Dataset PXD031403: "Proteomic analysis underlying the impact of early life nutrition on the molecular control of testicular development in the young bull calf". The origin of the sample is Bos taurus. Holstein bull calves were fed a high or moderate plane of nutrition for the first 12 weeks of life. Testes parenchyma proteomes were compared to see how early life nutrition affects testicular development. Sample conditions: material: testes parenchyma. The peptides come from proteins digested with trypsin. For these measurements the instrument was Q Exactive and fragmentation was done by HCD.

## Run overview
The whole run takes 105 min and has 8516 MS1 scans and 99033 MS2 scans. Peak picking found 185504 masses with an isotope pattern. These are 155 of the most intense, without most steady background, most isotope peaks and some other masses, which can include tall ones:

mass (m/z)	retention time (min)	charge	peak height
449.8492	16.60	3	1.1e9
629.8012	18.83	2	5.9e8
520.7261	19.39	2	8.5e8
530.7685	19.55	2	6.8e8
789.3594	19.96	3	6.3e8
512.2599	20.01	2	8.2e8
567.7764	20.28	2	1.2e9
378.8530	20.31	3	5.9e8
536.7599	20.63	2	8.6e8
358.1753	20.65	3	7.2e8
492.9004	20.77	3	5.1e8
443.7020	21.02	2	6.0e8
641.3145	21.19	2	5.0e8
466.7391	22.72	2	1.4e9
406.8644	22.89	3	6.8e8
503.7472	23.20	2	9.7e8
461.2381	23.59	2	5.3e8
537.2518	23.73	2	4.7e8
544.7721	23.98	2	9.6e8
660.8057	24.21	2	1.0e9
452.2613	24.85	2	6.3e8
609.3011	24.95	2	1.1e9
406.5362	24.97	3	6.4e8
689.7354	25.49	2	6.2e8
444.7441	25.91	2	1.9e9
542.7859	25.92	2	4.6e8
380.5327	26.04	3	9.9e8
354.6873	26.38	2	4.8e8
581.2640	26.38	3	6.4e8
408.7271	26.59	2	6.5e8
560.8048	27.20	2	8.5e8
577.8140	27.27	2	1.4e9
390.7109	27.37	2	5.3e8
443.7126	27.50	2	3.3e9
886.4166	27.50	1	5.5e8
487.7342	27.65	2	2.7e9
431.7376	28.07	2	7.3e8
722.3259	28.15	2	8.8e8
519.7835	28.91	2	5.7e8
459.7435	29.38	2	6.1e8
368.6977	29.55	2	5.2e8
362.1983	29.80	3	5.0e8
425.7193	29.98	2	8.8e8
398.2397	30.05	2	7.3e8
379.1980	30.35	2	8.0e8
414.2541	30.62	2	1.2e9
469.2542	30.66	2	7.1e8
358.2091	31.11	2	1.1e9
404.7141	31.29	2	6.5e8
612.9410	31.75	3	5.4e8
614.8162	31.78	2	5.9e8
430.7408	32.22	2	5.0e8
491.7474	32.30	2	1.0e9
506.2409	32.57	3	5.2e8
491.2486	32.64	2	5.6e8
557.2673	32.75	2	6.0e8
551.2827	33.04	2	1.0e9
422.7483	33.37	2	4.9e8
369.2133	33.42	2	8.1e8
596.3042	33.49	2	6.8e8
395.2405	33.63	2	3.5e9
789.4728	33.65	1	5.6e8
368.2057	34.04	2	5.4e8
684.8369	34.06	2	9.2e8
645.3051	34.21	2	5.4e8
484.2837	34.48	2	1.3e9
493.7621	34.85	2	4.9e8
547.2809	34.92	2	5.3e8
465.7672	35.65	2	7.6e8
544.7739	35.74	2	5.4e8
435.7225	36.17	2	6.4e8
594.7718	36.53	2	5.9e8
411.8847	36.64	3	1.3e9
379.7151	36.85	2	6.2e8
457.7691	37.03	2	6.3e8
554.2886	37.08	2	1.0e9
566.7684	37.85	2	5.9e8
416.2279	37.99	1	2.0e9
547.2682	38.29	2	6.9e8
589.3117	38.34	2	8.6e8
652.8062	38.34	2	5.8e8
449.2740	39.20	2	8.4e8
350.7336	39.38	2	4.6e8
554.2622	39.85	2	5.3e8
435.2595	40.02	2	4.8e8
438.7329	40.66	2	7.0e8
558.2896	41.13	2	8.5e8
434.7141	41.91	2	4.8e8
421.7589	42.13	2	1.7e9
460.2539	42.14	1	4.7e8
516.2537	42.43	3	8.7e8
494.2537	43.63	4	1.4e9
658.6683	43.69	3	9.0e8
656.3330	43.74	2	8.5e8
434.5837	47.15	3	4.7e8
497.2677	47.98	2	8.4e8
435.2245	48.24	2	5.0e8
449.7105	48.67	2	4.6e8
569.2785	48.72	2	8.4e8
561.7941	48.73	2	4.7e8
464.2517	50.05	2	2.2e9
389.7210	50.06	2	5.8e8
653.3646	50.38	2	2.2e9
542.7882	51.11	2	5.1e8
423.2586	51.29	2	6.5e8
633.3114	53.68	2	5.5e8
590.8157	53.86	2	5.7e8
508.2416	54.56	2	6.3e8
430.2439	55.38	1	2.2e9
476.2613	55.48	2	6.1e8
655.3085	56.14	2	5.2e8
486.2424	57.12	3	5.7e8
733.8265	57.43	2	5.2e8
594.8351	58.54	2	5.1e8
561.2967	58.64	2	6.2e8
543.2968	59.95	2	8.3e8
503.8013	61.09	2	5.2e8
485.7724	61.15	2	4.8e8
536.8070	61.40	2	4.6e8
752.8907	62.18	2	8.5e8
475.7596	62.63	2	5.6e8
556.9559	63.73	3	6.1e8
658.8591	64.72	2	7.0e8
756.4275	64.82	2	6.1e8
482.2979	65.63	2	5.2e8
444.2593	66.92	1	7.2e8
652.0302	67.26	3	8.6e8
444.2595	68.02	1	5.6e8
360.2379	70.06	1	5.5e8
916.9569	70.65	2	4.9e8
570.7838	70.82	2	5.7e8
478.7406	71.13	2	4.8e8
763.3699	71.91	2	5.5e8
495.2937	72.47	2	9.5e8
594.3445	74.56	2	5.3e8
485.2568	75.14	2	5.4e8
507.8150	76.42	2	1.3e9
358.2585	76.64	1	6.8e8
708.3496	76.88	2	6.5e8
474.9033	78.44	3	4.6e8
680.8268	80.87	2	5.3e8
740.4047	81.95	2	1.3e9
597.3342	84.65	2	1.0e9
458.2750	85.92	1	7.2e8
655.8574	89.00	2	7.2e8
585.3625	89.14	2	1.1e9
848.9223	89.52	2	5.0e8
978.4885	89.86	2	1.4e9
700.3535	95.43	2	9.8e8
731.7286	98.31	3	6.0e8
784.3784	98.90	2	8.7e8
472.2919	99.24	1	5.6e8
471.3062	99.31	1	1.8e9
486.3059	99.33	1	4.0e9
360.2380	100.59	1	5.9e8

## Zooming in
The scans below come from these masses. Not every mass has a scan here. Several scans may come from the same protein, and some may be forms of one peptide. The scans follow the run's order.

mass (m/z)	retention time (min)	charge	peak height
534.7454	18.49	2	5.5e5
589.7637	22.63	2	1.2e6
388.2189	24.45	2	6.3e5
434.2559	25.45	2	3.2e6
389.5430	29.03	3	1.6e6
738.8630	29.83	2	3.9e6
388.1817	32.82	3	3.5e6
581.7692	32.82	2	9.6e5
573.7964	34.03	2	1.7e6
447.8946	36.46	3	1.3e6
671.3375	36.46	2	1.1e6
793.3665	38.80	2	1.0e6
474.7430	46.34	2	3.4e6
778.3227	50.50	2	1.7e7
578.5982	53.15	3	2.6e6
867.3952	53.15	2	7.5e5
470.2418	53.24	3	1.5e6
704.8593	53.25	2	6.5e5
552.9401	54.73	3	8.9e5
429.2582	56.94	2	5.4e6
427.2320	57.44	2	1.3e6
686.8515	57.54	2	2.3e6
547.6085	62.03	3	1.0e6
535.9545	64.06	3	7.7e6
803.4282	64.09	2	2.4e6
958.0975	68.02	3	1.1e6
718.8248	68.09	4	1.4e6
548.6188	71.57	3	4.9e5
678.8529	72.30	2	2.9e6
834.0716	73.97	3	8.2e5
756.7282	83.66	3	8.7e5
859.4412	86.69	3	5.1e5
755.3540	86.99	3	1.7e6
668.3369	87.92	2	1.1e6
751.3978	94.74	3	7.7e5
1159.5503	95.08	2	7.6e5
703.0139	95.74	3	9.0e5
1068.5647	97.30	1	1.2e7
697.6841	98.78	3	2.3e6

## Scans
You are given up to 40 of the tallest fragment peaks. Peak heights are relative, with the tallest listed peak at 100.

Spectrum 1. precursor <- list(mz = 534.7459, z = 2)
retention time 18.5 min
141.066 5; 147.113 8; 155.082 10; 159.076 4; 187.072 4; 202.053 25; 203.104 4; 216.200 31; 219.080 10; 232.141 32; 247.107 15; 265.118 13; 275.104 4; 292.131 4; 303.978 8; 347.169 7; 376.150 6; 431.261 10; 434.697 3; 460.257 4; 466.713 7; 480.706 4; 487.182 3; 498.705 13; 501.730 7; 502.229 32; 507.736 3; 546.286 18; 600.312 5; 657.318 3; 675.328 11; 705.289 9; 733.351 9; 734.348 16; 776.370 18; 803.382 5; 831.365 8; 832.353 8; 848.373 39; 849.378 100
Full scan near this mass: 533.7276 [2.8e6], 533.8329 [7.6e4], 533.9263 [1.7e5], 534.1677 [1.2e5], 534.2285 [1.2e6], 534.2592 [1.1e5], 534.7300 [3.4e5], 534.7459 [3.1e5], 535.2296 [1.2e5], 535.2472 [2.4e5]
Identified fragments:
147.11	y1 +K
431.26	y4 +GQV
546.29	y5 +D
675.33	y6 +E
776.37	y7 +T
657.32	y6-H2O
275.10	b2-H2O
376.15	b3-H2O
265.12	a2
Putative IDs:
1. EYTEDGQVK (99%)
From: TMEM43 protein (TMEM43, A6QQR5)

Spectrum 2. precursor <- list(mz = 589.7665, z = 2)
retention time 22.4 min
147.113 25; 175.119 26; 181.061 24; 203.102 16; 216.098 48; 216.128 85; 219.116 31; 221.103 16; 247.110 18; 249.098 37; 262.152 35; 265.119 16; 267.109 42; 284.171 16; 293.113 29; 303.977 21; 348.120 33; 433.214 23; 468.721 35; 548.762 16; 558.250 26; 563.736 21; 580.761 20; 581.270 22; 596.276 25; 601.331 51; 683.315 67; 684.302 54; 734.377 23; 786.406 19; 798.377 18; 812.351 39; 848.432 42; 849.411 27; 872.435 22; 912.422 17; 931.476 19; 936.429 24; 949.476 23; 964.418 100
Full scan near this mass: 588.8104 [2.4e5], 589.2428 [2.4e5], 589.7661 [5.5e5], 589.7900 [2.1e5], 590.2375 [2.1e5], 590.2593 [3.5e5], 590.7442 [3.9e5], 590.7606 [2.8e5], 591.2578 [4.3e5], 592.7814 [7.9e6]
Identified fragments:
175.12	y1 +R
798.38	y6
912.42	y7 +N
267.11	b2 +EH
848.43	y7-CH4SO
249.10	b2-H2O
580.76	precursor-H2O 2+
Putative IDs:
1. EHNYEIAM[Oxidation]R (90%)
From: Alpha-mannosidase (MAN2A1, F1N7T2)
Looks chimeric with: DSYESYGNSR [z=2] - y2 262.15, y4 433.21, y5 596.28, y6 683.32, y7 812.35

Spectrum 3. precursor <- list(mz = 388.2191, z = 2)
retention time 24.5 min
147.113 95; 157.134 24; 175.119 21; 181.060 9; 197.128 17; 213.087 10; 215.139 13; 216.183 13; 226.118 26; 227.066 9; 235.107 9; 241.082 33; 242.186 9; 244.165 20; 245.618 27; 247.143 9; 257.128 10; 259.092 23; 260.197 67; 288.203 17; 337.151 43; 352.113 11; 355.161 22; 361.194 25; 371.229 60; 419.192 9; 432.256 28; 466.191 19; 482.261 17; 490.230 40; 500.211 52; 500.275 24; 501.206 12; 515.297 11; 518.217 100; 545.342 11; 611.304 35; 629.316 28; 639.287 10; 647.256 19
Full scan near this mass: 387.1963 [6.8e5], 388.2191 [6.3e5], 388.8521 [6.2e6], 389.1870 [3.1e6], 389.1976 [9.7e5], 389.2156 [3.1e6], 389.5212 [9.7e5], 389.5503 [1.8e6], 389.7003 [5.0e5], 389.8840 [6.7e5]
Identified fragments:
175.12	y1 +R
288.20	y2 +L
432.26	y4 +SG
545.34	y5 +L
213.09	b2-H2O
Putative IDs:
1. TELSGLR (45%)

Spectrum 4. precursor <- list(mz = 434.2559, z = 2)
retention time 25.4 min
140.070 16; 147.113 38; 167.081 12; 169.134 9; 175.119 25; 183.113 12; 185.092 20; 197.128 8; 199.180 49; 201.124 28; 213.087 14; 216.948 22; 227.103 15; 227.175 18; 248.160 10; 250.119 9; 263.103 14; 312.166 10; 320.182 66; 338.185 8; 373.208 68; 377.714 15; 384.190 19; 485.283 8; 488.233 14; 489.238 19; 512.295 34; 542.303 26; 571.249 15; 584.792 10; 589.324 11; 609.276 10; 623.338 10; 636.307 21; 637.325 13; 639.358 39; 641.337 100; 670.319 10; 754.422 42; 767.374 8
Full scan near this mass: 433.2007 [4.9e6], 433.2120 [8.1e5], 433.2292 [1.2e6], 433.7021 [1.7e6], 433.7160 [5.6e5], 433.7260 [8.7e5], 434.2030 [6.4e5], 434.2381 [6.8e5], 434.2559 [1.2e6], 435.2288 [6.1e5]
Identified fragments:
175.12	y1 +R
512.30	y4 +SHL
641.34	y5 +E
754.42	y6 +L
377.71	y6 2+
227.18	b2 +IL
312.17	y5-H2O 2+
199.18	a2
338.19	SHL internal
Putative IDs:
1. ILESHLR (90%)
From: Alpha-mannosidase (MAN2A1, F1N7T2)

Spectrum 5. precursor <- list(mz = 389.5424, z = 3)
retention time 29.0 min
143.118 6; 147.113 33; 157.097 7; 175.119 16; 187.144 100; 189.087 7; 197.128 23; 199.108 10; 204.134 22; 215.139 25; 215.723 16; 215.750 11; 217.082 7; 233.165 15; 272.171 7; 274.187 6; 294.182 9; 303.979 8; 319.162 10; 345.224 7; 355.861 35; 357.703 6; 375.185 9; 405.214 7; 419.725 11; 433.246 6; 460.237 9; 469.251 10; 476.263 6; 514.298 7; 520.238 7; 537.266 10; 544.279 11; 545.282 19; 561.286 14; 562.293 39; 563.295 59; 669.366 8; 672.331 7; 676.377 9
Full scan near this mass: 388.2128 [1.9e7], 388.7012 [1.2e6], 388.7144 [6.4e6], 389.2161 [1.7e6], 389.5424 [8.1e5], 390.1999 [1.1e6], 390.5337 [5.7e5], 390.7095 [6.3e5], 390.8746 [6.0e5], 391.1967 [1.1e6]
Identified fragments:
147.11	y1 +K
469.25	y4 +HNA
669.37	y6 +SL
355.86	y10 3+
199.11	b2 +TP
Putative IDs:
1. TPEGLSLHNAK (70%)
From: Zinc fingers and homeoboxes 3 (ZHX3, A0ABI0NPU6), if the peptide is right

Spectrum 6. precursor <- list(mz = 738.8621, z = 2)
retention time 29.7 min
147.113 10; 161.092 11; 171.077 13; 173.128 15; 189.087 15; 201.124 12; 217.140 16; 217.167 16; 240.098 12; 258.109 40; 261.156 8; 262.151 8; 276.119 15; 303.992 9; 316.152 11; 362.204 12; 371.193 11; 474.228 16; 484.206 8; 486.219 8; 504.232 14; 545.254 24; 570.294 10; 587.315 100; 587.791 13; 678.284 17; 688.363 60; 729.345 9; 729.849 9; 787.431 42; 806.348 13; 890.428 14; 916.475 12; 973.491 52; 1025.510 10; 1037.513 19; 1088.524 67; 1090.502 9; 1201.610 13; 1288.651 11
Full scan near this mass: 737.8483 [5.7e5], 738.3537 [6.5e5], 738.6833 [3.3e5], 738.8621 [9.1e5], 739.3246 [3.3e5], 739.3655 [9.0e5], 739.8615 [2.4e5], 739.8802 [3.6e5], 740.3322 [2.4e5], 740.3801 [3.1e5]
Identified fragments:
147.11	y1 +K
261.16	y2 +N
362.20	y3 +T
587.32	y5 +PQ
688.36	y6 +T
787.43	y7 +V
916.48	y8 +E
973.49	y9 +G
1088.52	y10 +D
1201.61	y11 +L
1288.65	y12 +S
189.09	b2 +TS
276.12	b3 +S
504.23	b5 +LD
570.29	y5-NH3
171.08	b2-H2O
258.11	b3-H2O
371.19	b4-H2O
486.22	b5-H2O
161.09	a2
173.13	SL-CO internal
201.12	SL internal
316.15	SLD internal
Putative IDs:
1. TSSLDGEVTPQTNK (99%)
From: Plasma membrane calcium-transporting ATPase 4 (ATP2B4, D3K0R6)

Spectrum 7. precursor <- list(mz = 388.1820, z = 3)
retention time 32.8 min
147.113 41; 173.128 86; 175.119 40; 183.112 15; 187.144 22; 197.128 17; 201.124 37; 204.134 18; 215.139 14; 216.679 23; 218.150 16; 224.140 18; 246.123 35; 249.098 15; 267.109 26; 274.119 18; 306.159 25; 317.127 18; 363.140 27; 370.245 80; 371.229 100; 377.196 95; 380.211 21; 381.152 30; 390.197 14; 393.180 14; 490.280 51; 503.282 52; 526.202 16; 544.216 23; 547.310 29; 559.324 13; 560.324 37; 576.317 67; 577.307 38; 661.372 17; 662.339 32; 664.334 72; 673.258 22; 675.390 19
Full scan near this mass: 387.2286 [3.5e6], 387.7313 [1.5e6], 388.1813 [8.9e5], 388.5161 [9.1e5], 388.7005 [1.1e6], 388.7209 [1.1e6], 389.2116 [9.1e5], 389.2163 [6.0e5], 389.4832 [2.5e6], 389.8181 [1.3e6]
Identified fragments:
175.12	y1 +R
306.16	y2 +M
377.20	y3 +A
490.28	y4 +I
267.11	b2 +EH
381.15	b3 +N
544.22	b4 +Y
673.26	b5 +E
249.10	b2-H2O
363.14	b3-H2O
526.20	b4-H2O
Putative IDs:
1. EHNYEIAMR (99%)
From: Alpha-mannosidase (MAN2A1, F1N7T2)

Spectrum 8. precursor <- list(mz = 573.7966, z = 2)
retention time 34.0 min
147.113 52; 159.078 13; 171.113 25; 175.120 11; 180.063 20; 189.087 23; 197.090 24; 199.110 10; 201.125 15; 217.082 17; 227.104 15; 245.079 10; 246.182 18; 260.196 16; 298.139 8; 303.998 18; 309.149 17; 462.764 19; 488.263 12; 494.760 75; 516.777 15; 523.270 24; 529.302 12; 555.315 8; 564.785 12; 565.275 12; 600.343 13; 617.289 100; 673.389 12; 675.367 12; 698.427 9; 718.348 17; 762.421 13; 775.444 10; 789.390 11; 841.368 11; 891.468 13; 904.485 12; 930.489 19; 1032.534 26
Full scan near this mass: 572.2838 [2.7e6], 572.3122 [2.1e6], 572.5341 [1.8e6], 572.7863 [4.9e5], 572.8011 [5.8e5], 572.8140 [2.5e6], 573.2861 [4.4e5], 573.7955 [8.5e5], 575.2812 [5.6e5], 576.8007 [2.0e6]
Identified fragments:
147.11	y1 +K
260.20	y2 +L
762.42	y6
891.47	y7 +E
494.76	y8 2+ +P
523.27	y9 2+ +G
159.08	b2 +TG
462.76	y8-CH4SO 2+
564.79	precursor-H2O 2+
565.28	precursor-NH3 2+
Putative IDs:
1. TGPEM[Oxidation]QNILK (99%)
From: Multiple inositol polyphosphate phosphatase 1 (MINPP1, F1N1D8)

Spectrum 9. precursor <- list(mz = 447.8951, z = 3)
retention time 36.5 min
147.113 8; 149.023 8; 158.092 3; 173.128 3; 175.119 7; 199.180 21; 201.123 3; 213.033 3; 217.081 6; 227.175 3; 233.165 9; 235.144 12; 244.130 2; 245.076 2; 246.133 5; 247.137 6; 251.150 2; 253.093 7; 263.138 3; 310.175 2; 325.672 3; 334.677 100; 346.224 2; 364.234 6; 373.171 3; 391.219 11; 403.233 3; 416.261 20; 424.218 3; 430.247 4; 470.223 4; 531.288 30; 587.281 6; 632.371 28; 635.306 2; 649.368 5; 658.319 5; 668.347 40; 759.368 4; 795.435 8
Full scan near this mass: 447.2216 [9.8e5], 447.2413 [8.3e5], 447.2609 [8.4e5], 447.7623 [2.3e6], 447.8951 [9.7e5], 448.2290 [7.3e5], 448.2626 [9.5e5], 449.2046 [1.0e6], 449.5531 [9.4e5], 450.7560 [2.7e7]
Identified fragments:
147.11	y1 +K
310.18	y2 +Y
424.22	y3 +N
587.28	y4 +Y
658.32	y5 +A
759.37	y6 +T
244.13	b2 +DK
373.17	b3 +E
470.22	b4 +P
Putative IDs:
1. DKEPLTAYNYK (90%)
From: Multiple inositol polyphosphate phosphatase 1 (MINPP1, F1N1D8)

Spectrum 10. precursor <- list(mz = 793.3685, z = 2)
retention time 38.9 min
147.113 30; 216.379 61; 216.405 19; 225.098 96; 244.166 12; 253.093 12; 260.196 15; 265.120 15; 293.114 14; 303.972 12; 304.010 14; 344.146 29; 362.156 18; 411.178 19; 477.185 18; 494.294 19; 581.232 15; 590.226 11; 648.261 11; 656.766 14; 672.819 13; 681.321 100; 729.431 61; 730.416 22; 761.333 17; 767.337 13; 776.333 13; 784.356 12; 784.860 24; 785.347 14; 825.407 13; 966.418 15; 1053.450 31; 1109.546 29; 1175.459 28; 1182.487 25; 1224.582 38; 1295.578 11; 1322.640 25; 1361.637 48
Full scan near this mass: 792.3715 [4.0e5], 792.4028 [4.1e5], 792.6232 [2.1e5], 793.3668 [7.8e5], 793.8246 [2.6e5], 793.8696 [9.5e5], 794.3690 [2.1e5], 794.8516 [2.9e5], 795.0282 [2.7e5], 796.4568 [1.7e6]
Identified fragments:
147.11	y1 +K
260.20	y2 +L
494.29	y4 +SF
825.41	y7 +ESD
1109.55	y10 +GNI
1224.58	y11 +D
1361.64	y12 +H
681.32	y12 2+
225.10	b2 +SH
362.16	b3 +H
477.19	b4 +D
648.26	b6 +GN
761.33	b7 +I
590.23	b11 2+
672.82	y12-NH3 2+
344.15	b3-H2O
581.23	b11-H2O 2+
784.36	precursor-H2O 2+
784.86	precursor-NH3 2+
253.09	HD internal
Putative IDs:
1. SHHDGNIESDSFLK (99%)
From: Protein SON (SON, F1MYN8)

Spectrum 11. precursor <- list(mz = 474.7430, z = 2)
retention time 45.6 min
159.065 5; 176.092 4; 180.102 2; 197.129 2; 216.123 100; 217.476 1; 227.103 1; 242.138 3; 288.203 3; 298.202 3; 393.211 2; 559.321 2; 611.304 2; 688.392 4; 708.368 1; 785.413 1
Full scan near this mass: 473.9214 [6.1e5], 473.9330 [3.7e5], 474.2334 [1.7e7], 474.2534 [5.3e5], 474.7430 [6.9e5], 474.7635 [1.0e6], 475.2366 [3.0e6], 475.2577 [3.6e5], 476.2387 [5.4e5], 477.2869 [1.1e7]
Identified fragments:
288.20	y2 +LR
559.32	y5 +VGD
785.41	y7 +PE
393.21	y7 2+
Putative IDs:
1. YPEVGDLR (90%)
From: TMEM43 protein (TMEM43, A6QQR5)

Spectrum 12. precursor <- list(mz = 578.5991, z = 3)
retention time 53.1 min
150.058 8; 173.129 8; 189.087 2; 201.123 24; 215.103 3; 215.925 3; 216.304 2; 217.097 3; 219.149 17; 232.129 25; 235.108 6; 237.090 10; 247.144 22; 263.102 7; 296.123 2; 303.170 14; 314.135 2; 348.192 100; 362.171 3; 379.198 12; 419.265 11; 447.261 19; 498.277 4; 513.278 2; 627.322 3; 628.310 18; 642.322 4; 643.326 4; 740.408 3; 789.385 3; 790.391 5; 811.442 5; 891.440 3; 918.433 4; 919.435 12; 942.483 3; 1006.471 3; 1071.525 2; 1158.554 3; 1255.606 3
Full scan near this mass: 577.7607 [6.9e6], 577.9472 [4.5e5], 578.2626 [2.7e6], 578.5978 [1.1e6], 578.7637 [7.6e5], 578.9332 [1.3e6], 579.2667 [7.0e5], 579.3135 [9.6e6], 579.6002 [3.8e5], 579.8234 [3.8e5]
Identified fragments:
498.28	y4
627.32	y5 +E
740.41	y6 +L
811.44	y7 +A
942.48	y8 +M
1071.53	y9 +E
1158.55	y10 +S
1255.61	y11 +P
628.31	y11 2+
263.10	b2 +FD
235.11	a2
Putative IDs:
1. FDSEPSEMALEHSVR (90%)
From: Protein SON (SON, F1MYN8)

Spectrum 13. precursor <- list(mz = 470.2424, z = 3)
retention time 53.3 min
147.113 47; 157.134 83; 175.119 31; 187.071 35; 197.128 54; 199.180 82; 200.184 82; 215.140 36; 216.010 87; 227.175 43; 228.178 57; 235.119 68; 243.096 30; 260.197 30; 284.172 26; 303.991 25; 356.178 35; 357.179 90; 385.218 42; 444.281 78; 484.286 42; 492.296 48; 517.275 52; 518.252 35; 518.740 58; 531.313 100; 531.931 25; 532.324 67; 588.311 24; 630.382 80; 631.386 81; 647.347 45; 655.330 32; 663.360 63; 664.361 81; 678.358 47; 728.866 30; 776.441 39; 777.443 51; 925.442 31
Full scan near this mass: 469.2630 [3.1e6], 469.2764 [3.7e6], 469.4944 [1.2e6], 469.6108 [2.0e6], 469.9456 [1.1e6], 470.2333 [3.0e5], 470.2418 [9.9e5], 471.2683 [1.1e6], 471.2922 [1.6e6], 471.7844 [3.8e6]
Identified fragments:
147.11	y1 +K
284.17	y2 +H
385.22	y3 +T
484.29	y4 +V
647.35	y5 +Y
925.44	b7
518.25	y8-H2O 2+
518.74	y8-NH3 2+
215.14	a2
Putative IDs:
1. ELLQDYYVTHK (99%)
From: Zinc fingers and homeoboxes 3 (ZHX3, A0ABI0NPU6)
Looks chimeric with: LNHVAAGLVSPSLK [z=3] - y2 260.20, y4 444.28, y5 531.31, y6 630.38, b7 663.36, b8 776.44

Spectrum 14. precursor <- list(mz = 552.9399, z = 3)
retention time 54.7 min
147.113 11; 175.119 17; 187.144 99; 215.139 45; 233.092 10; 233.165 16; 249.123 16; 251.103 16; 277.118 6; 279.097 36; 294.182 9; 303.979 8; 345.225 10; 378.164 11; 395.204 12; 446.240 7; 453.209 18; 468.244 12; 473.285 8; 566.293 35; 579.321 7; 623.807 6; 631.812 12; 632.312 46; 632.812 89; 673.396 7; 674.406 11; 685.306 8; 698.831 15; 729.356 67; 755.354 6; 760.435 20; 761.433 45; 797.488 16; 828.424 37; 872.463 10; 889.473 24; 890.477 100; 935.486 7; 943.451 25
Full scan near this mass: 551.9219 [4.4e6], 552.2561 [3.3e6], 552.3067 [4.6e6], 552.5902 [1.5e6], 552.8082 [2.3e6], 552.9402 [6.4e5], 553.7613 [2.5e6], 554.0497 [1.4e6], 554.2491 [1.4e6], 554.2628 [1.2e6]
Identified fragments:
175.12	y1 +R
698.83	y12 2+
632.81	b11-H2O 2+
233.17	a2
Putative IDs:
1. FLSSSHYVM[Oxidation]LTEAR (60%)
From: Alpha-mannosidase (MAN2A1, F1N7T2), if the peptide is right
Looks chimeric with: TLESSIQGLR [z=2] - b2 215.14, y3 345.23, y4 473.29, y6 673.40, y7 760.44, y8 889.47

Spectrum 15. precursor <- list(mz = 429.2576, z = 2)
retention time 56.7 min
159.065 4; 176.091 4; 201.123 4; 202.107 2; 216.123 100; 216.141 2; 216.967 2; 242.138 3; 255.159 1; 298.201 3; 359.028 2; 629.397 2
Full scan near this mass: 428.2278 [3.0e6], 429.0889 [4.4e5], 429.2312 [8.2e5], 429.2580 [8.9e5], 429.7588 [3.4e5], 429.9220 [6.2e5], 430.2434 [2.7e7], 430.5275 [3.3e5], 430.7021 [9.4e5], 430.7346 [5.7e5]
Identified fragments:
629.40	y6
201.12	a2
Putative IDs:
1. DLVNIGVK (60%)
From: TMEM43 protein (TMEM43, A6QQR5), if the peptide is right

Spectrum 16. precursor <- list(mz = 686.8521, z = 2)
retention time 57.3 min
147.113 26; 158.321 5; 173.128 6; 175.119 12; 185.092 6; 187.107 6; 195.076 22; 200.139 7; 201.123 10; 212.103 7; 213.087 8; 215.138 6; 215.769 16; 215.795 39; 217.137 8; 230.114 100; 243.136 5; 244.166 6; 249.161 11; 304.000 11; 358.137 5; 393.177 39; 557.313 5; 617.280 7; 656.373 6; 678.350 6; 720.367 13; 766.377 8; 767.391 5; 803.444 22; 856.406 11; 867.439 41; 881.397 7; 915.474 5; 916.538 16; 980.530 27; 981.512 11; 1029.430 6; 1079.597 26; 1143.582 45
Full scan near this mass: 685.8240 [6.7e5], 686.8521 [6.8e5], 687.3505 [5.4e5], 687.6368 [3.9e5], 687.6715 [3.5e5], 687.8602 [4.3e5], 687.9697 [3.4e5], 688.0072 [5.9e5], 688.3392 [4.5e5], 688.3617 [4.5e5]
Identified fragments:
147.11	y1 +K
720.37	y6
867.44	y7 +F
980.53	y8 +I
1143.58	y9 +Y
230.11	b2 +TQ
393.18	b3 +Y
656.37	y6-CH4SO
803.44	y7-CH4SO
212.10	b2-H2O
213.09	b2-NH3
Putative IDs:
1. TQYIFNNM[Oxidation]VVK (99%)
From: Alpha-mannosidase (MAN2A1, F1N7T2)

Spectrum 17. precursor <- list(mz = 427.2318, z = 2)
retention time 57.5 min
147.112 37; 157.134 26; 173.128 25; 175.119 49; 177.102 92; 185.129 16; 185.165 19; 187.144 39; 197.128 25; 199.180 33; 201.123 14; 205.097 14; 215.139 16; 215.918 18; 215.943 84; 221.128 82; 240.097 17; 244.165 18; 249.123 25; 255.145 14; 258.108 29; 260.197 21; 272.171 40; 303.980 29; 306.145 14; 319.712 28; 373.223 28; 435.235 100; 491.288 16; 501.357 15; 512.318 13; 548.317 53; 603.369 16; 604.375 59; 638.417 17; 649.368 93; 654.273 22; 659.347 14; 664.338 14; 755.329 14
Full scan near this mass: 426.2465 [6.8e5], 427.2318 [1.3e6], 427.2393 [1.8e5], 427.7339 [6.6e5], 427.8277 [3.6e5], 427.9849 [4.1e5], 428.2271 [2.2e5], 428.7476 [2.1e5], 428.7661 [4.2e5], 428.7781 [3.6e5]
Identified fragments:
175.12	y1 +R
272.17	y2 +P
435.24	y3 +Y
548.32	y4 +L
649.37	y5 +T
205.10	b2 +GF
306.15	b3 +T
255.15	y2-NH3
177.10	a2
Putative IDs:
1. GFTLYPR (99%)
From: FYVE, RhoGEF and PH domain containing 5 (FGD5, F1MUW3)

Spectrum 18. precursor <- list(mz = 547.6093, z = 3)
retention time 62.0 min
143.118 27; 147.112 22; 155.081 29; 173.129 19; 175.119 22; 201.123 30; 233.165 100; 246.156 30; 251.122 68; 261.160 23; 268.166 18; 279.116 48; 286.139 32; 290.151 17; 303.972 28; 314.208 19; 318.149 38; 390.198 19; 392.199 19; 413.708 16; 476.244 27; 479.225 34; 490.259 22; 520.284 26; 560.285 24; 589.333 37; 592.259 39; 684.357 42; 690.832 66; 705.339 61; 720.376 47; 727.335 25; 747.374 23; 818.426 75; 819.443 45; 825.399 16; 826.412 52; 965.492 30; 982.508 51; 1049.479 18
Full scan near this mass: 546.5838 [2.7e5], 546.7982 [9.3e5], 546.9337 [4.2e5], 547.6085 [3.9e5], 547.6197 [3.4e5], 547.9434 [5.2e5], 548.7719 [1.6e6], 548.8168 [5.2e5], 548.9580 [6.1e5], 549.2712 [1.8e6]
Identified fragments:
175.12	y1 +R
246.16	y2 +A
476.24	y4 +TE
589.33	y5 +L
720.38	y6 +M
819.44	y7 +V
982.51	y8 +Y
560.29	y9 2+ +H
690.83	y12 2+ +SSS
747.37	y13 2+ +L
261.16	b2 +FL
233.17	a2
Putative IDs:
1. FLSSSHYVMLTEAR (99%)
From: Alpha-mannosidase (MAN2A1, F1N7T2)

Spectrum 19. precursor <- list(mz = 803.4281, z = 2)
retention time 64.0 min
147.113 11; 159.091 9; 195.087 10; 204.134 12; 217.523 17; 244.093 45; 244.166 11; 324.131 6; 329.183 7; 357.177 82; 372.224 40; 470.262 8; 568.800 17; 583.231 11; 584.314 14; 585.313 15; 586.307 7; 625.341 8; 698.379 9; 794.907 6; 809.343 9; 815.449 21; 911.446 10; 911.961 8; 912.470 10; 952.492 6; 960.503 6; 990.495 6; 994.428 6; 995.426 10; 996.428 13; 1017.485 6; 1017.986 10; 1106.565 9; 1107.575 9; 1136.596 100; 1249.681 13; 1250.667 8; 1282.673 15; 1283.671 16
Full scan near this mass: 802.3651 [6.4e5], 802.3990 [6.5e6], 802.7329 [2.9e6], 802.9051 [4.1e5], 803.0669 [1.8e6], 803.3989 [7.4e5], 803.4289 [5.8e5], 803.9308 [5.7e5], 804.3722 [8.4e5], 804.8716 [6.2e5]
Identified fragments:
147.11	y1 +K
815.45	y7
1136.60	y10 +PSH
568.80	y10 2+
1249.68	y11 +L
625.34	y11 2+
244.09	b2 +NE
357.18	b3 +L
470.26	b4 +L
329.18	a3
794.91	precursor-NH3 2+
Putative IDs:
1. NELLPSHPLELSEK (90%)
From: Proteasome maturation protein (POMP, Q3SZV5)

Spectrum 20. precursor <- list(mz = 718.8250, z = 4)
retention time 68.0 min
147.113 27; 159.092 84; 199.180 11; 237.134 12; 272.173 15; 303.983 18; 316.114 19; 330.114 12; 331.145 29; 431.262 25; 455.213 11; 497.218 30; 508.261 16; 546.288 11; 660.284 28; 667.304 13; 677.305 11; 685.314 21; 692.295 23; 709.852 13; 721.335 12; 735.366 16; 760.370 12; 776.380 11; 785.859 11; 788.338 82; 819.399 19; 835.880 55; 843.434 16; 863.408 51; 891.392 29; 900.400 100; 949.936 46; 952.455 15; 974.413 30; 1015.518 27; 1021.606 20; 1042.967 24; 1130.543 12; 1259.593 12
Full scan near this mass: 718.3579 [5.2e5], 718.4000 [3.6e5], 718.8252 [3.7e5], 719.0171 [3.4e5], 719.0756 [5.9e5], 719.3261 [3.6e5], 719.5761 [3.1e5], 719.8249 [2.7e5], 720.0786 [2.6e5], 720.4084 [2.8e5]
Compared with scan 1, this peptide measures about 1803.79 Da heavier. The peaks in common include scan 1's y1, y4, y5 and y7.
Identified fragments:
147.11	y1 +K
431.26	y4 +GQV
546.29	y5 +D
776.38	y7 +TE
835.88	y14 2+
900.40	y15 2+ +E
949.94	y16 2+ +V
1042.97	y17 2+ +W
237.13	b2 +HV
497.22	b4 +EM
660.28	b5 +Y
788.34	b6 +Q
974.41	b7 +W
891.39	y15-H2O 2+
159.09	imm W
Putative IDs:
1. HVEMYQWVETEESREYTEDGQVK (99%)
From: TMEM43 protein (TMEM43, A6QQR5)
Looks chimeric with: QAEIENPLEDPVTGDYVHK [z=3] - b6 685.31, y7 819.40, y9 1015.52, y10 1130.54, y11 1259.59

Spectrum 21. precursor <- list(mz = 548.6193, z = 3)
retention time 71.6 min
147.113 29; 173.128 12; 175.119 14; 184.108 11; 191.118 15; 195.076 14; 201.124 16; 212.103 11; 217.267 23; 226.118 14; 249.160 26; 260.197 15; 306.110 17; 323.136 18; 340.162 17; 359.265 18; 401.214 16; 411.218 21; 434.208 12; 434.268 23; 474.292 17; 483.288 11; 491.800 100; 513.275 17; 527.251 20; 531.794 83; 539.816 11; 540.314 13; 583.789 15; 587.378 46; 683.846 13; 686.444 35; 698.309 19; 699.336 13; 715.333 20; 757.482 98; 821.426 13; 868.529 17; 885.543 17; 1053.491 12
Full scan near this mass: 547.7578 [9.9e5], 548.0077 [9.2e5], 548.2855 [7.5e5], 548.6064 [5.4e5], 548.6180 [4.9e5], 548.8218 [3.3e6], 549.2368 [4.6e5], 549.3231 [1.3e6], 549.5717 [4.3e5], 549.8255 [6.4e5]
Identified fragments:
175.12	y1 +R
434.21	y7 2+
1053.49	y9 +GE
527.25	y9 2+
583.79	y10 2+ +L
683.85	y12 2+ +SL
249.16	a2
Putative IDs:
1. YLSLLGENC[Carbamidomethyl]LHAPR via the M+1 peak (70%)
From: FYVE, RhoGEF and PH domain containing 5 (FGD5, F1MUW3), if the peptide is right

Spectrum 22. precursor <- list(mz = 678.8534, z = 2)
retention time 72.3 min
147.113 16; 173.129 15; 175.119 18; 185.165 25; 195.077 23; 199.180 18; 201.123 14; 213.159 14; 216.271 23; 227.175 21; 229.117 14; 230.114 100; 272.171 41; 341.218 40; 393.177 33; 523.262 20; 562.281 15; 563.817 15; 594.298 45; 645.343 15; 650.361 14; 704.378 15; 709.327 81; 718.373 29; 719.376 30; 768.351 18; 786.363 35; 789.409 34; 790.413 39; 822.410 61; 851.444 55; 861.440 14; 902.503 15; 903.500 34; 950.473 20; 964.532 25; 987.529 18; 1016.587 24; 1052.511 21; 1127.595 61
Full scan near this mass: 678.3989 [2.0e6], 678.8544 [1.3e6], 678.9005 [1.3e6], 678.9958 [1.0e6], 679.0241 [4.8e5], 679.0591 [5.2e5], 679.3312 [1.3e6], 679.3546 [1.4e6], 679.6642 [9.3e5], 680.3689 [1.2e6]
Compared with scan 16, this peptide measures about 16.00 Da lighter. Recurring here: that scan's b2, b3 and y1. Shifted by that mass: scan 16's y6 to 704.38, y7 to 851.44, y8 to 964.53, y9 to 1127.60.
Identified fragments:
147.11	y1 +K
704.38	y6
851.44	y7 +F
964.53	y8 +I
1127.60	y9 +Y
230.11	b2 +TQ
393.18	b3 +Y
Putative IDs:
1. TQYIFNNMVVK (99%)
From: Alpha-mannosidase (MAN2A1, F1N7T2)

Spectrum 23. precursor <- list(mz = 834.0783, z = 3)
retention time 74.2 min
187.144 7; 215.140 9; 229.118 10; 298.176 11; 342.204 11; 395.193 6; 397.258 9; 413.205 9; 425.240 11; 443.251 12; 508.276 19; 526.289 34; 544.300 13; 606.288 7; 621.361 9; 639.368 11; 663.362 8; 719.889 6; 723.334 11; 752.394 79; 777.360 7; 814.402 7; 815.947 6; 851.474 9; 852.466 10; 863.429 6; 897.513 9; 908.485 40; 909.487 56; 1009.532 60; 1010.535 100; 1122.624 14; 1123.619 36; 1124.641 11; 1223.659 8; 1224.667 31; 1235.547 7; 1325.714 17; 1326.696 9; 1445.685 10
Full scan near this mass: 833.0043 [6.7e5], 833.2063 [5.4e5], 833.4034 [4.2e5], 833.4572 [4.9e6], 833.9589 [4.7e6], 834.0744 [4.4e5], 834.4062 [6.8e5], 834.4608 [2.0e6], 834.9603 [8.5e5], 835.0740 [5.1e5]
Identified fragments:
777.36	y7
1235.55	y11
1445.69	y13 +PL
723.33	y13 2+
814.40	b8
909.49	b9-H2O
Putative IDs:
1. TQDGVALEIQPLNSQEGIDSEEK (60%)
From: Plasma membrane calcium-transporting ATPase 4 (ATP2B4, D3K0R6), if the peptide is right

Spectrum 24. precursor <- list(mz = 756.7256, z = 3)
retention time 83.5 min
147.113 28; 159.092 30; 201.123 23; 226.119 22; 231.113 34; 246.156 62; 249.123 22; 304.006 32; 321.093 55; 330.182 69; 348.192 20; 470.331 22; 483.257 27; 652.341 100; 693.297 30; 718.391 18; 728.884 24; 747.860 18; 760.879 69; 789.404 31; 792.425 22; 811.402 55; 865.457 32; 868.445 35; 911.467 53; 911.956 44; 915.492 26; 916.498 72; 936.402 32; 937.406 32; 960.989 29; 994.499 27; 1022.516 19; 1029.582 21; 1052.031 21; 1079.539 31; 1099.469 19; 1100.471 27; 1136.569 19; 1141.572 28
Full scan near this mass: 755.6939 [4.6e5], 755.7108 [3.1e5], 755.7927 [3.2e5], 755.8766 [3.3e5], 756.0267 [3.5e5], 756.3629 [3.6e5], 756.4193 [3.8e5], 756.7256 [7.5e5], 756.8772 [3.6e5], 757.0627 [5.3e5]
Identified fragments:
246.16	y2 +AR
652.34	y6
789.40	y7 +H
760.88	y14 2+
811.40	y15 2+ +T
911.47	y17 2+ +SI
960.99	y18 2+ +V
249.12	b2 +FT
348.19	b3 +V
728.88	y14-CH4SO 2+
231.11	b2-H2O
330.18	b3-H2O
201.12	TV internal
Putative IDs:
1. FTVVSITPSSLSLM[Oxidation]HPPPDAR (90%)
From: Alpha-mannosidase (MAN2A1, F1N7T2)
Looks chimeric with: ADGQFEFC[Carbamidomethyl]LLQGK [z=2] - y1 147.11, y6 718.39, y7 865.46, y8 994.50, y9 1141.57

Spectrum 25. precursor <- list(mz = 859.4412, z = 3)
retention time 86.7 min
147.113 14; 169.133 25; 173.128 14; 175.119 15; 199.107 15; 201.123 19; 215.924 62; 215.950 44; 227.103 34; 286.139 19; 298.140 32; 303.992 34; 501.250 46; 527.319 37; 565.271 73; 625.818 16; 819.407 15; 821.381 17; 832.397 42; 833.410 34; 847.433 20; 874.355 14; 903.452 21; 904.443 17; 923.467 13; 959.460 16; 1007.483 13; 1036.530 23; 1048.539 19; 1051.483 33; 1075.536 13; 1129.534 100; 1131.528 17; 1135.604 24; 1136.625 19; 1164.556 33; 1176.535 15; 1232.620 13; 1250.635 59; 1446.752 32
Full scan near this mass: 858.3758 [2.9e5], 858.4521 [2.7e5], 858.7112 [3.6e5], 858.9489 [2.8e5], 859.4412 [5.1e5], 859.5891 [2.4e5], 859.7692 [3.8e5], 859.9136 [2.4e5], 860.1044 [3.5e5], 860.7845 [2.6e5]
Identified fragments:
147.11	y1 +K
501.25	y4 +PPC[Carbamidomethyl]
832.40	y7 +PFS
903.45	y8 +A
1129.53	y10 +PE
565.27	y10 2+
923.47	b10
1036.53	b11 +L
1135.60	b12 +V
1250.64	b13 +D
625.82	b13 2+
1446.75	b15 +PV
1232.62	b13-H2O
173.13	LS-CO internal
199.11	PE-CO internal
201.12	LS internal
227.10	PE internal
298.14	PEA internal
Putative IDs:
1. AALSGEHGSLLVDPVPEAPFSPPC[Carbamidomethyl]K via the M+1 peak (90%)
From: Zinc fingers and homeoboxes 3 (ZHX3, A0ABI0NPU6)

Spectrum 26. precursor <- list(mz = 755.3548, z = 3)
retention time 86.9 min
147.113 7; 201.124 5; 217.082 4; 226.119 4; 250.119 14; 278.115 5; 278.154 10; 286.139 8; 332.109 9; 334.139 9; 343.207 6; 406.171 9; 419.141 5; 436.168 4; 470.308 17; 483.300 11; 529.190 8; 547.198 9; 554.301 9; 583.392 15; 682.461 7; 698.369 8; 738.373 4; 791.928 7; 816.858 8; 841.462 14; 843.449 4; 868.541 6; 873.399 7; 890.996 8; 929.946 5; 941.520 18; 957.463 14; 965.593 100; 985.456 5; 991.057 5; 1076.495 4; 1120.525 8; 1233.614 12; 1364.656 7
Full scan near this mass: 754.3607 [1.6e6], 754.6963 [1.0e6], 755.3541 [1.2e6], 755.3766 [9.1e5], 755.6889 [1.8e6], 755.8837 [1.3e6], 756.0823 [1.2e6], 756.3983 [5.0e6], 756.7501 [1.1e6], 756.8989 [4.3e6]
Identified fragments:
147.11	y1 +K
738.37	y6
1076.50	y9 +NSH
816.86	y13 2+
873.40	y14 2+ +L
929.95	y15 2+ +L
278.12	b2 +NY
406.17	b3 +Q
985.46	y16-NH3 2+
250.12	a2
Putative IDs:
1. NYQLLFDYMNSHSQYNVK (90%)
From: Alpha-mannosidase (MAN2A1, F1N7T2)

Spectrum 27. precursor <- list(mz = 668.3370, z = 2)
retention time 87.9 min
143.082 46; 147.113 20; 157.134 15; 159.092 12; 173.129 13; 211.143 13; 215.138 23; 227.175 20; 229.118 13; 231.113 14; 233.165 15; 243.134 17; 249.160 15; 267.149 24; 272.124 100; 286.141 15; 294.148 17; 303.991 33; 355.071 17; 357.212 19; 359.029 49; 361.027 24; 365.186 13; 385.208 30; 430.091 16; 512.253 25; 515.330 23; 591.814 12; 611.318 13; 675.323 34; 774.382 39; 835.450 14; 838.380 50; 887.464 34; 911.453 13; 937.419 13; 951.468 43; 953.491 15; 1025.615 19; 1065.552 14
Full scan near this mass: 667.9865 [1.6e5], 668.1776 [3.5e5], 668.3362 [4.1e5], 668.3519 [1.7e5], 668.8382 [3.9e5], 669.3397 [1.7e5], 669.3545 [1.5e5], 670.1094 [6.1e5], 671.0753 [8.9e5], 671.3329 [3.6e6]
Identified fragments:
147.11	y1 +K
294.15	y2 +M[Oxidation]
365.19	y3 +A
512.25	y4 +F
675.32	y5 +Y
838.38	y6 +Y
951.47	y7 +L
143.08	b2 +AA
272.12	b3 +E
385.21	b4 +I
611.32	y5-CH4SO
774.38	y6-CH4SO
887.46	y7-CH4SO
357.21	a4
215.14	EI-CO internal
227.18	IL internal
243.13	EI internal
Putative IDs:
1. AAEILYYFAM[Oxidation]K (99%)
From: Alpha-mannosidase (MAN2A1, F1N7T2)

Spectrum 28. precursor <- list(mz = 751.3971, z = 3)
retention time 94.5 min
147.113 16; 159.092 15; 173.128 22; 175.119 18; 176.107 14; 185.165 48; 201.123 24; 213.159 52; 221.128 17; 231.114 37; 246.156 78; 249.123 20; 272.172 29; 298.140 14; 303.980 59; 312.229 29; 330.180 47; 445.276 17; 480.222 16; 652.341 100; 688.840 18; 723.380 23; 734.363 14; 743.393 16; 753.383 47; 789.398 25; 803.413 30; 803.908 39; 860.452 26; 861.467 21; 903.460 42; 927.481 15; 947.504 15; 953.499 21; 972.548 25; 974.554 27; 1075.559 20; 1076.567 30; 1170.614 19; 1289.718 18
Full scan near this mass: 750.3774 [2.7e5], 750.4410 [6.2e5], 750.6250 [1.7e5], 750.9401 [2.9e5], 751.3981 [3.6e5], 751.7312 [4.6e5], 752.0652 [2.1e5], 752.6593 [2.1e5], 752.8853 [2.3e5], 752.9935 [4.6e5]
Against scan 24, this peptide measures about 15.99 Da lighter. Recurring here: scan 24's b2, y2, y6 and y7. Shifted by that mass, divided by the ion's charge: scan 24's y15 2+ to 803.41, y17 2+ to 903.46.
Identified fragments:
175.12	y1 +R
246.16	y2 +A
652.34	y6
789.40	y7 +H
803.41	y15 2+
903.46	y17 2+ +SI
249.12	b2 +FT
231.11	b2-H2O
330.18	b3-H2O
221.13	a2
803.91	y15 2+ 13C
Putative IDs:
1. FTVVSITPSSLSLMHPPPDAR (90%)
From: Alpha-mannosidase (MAN2A1, F1N7T2)

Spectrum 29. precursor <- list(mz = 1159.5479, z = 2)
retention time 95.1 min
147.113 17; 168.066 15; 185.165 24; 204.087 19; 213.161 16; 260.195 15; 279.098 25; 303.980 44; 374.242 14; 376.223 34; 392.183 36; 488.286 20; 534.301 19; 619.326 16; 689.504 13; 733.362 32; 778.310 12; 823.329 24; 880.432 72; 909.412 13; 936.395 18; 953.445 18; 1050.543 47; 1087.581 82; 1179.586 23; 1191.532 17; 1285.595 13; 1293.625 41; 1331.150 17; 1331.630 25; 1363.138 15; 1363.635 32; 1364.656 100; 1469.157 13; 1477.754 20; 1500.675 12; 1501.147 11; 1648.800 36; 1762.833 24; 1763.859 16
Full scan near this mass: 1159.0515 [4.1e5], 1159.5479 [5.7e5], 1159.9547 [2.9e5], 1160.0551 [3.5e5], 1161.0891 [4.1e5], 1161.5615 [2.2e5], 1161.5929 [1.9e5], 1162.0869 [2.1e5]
Identified fragments:
147.11	y1 +K
260.20	y2 +I
374.24	y3 +N
488.29	y4 +N
619.33	y5 +M
733.36	y6 +N
880.43	y7 +F
1050.54	y9 +GI
1179.59	y10 +E
1293.63	y11 +N
1364.66	y12 +A
1477.75	y13 +I
1648.80	y15 +GN
1762.83	y16 +N
279.10	b2 +YD
392.18	b3 +L
953.45	b8
823.33	b7-NH3
936.40	b8-NH3
Putative IDs:
1. YDLYNGNIANEGIFNMNNIK via the M+1 peak (90%)
2. YDLYN[Deamidated]GNIANEGIFNMNNIK (5%)
From: Alpha-mannosidase (MAN2A1, F1N7T2)

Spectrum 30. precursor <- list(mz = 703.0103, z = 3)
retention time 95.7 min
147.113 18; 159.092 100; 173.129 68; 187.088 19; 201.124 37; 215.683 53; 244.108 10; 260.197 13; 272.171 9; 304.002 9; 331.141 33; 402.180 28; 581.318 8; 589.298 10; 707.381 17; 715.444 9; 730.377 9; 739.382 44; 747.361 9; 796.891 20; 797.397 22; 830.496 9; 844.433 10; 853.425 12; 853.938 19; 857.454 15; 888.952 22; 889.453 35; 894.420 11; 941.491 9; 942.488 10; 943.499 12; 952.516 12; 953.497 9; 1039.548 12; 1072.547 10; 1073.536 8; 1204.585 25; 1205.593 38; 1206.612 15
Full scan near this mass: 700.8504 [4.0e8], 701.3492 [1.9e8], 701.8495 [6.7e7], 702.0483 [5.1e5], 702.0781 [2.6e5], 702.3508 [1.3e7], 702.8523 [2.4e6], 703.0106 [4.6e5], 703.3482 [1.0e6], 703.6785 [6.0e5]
Identified fragments:
147.11	y1 +K
260.20	y2 +L
952.52	y8
1039.55	y9 +S
739.38	y13 2+
796.89	y14 2+ +D
853.43	y15 2+ +I
888.95	y16 2+ +A
331.14	b3 +SGW
402.18	b4 +A
707.38	y13-CH4SO 2+
730.38	y13-H2O 2+
844.43	y15-H2O 2+
159.09	imm W
797.40	y14 2+ 13C
889.45	y16 2+ 13C
Putative IDs:
1. SGWAIDPFGHSPTM[Oxidation]AYLLK (90%)
From: Alpha-mannosidase (MAN2A1, F1N7T2)

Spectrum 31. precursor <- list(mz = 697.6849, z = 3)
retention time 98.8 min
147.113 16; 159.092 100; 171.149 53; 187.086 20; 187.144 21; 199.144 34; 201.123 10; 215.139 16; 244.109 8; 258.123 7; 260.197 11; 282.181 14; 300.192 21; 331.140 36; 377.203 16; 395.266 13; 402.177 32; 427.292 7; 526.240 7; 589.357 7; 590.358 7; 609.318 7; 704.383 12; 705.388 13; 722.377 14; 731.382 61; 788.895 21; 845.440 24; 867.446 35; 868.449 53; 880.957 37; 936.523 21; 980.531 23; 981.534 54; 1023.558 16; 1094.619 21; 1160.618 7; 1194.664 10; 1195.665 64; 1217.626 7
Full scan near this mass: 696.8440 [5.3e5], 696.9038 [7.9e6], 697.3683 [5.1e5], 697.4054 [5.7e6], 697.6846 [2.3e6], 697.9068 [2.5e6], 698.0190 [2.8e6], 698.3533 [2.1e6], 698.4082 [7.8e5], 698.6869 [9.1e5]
Against scan 30, the neutral mass is about 15.98 Da lighter. Shared peaks include scan 30's b3, b4, y1 and y2. Moved by the same mass, divided by the ion's charge: that scan's y8 to 936.52, y9 to 1023.56, y13 2+ to 731.38, y14 2+ to 788.90, y15 2+ to 845.44.
Identified fragments:
147.11	y1 +K
260.20	y2 +L
187.14	y3 2+ +L
936.52	y8
1023.56	y9 +S
1160.62	y10 +H
1217.63	y11 +G
609.32	y11 2+
731.38	y13 2+ +PF
788.90	y14 2+ +D
845.44	y15 2+ +I
880.96	y16 2+ +A
331.14	b3 +SGW
402.18	b4 +A
590.36	y5-NH3
722.38	y13-H2O 2+
244.11	GW internal
258.12	WA internal
526.24	PFGHS internal
159.09	imm W
Putative IDs:
1. SGWAIDPFGHSPTMAYLLK (99%)
From: Alpha-mannosidase (MAN2A1, F1N7T2)
Looks chimeric with: VVTLLYDLVTEK [z=2] - b2 199.14, b3 300.19, y3 377.20, y5 589.36, y6 704.38, y7 867.45, y8 980.53, y10 1194.66

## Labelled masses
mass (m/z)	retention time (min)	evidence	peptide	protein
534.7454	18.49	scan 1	EYTEDGQVK	TMEM43
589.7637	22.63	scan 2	EHNYEIAM[Oxidation]R	MAN2A1
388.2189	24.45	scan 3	TELSGLR (only a guess)	-
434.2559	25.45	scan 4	ILESHLR	MAN2A1
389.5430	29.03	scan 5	TPEGLSLHNAK (uncertain)	ZHX3, if the peptide is right
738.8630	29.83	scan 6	TSSLDGEVTPQTNK	ATP2B4
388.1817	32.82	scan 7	EHNYEIAMR	MAN2A1
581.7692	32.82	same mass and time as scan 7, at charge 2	EHNYEIAMR	MAN2A1
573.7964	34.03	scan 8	TGPEM[Oxidation]QNILK	MINPP1
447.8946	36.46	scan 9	DKEPLTAYNYK	MINPP1
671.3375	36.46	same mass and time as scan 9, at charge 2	DKEPLTAYNYK	MINPP1
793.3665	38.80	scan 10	SHHDGNIESDSFLK	SON
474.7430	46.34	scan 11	YPEVGDLR	TMEM43
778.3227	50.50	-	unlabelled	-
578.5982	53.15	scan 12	FDSEPSEMALEHSVR	SON
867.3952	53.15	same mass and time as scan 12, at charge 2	FDSEPSEMALEHSVR	SON
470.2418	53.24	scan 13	ELLQDYYVTHK	ZHX3
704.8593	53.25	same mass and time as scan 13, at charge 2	ELLQDYYVTHK	ZHX3
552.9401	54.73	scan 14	FLSSSHYVM[Oxidation]LTEAR (uncertain)	MAN2A1, if the peptide is right
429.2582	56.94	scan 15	DLVNIGVK (uncertain)	TMEM43, if the peptide is right
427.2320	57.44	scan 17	GFTLYPR	FGD5
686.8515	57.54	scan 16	TQYIFNNM[Oxidation]VVK	MAN2A1
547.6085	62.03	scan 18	FLSSSHYVMLTEAR	MAN2A1
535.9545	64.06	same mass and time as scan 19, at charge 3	NELLPSHPLELSEK	POMP
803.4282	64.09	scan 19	NELLPSHPLELSEK	POMP
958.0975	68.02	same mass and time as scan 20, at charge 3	HVEMYQWVETEESREYTEDGQVK	TMEM43
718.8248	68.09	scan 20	HVEMYQWVETEESREYTEDGQVK	TMEM43
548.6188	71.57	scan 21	YLSLLGENC[Carbamidomethyl]LHAPR via the M+1 peak (uncertain)	FGD5, if the peptide is right
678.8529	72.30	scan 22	TQYIFNNMVVK	MAN2A1
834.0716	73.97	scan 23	TQDGVALEIQPLNSQEGIDSEEK (uncertain)	ATP2B4, if the peptide is right
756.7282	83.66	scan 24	FTVVSITPSSLSLM[Oxidation]HPPPDAR	MAN2A1
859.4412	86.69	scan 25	AALSGEHGSLLVDPVPEAPFSPPC[Carbamidomethyl]K via the M+1 peak	ZHX3
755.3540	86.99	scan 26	NYQLLFDYMNSHSQYNVK	MAN2A1
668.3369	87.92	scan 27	AAEILYYFAM[Oxidation]K	MAN2A1
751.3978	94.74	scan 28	FTVVSITPSSLSLMHPPPDAR	MAN2A1
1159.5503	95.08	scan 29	YDLYNGNIANEGIFNMNNIK via the M+1 peak	MAN2A1
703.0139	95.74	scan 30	SGWAIDPFGHSPTM[Oxidation]AYLLK	MAN2A1
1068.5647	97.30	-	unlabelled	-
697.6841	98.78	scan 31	SGWAIDPFGHSPTMAYLLK	MAN2A1

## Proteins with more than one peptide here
- Scans 1, 11 and 20: 3 peptides of TMEM43 protein (TMEM43, A6QQR5). These scans cover residues 118-140 and 233-240 of its 400 residues. Scan 15 may belong here too.
- Scans 2, 4, 7, 16, 18, 22, 24, 26, 27, 28, 29, 30 and 31: 9 peptides of Alpha-mannosidase (MAN2A1, F1N7T2). These scans cover residues 193-203, 285-303, 442-459, 521-538, 548-561, 734-753, 874-882 and 1105-1125 of its 1168 residues. Scan 14 may belong here too.
- Scans 8 and 9: 2 peptides of Multiple inositol polyphosphate phosphatase 1 (MINPP1, F1N1D8). These scans cover residues 254-263 and 386-396 of its 486 residues.
- Scans 10 and 12: 2 peptides of Protein SON (SON, F1MYN8). These scans cover residues 142-170 of its 2422 residues.
- Scans 13 and 25: 2 peptides of Zinc fingers and homeoboxes 3 (ZHX3, A0ABI0NPU6). These scans cover residues 552-576 and 836-846 of its 968 residues. Scan 5 may belong here too.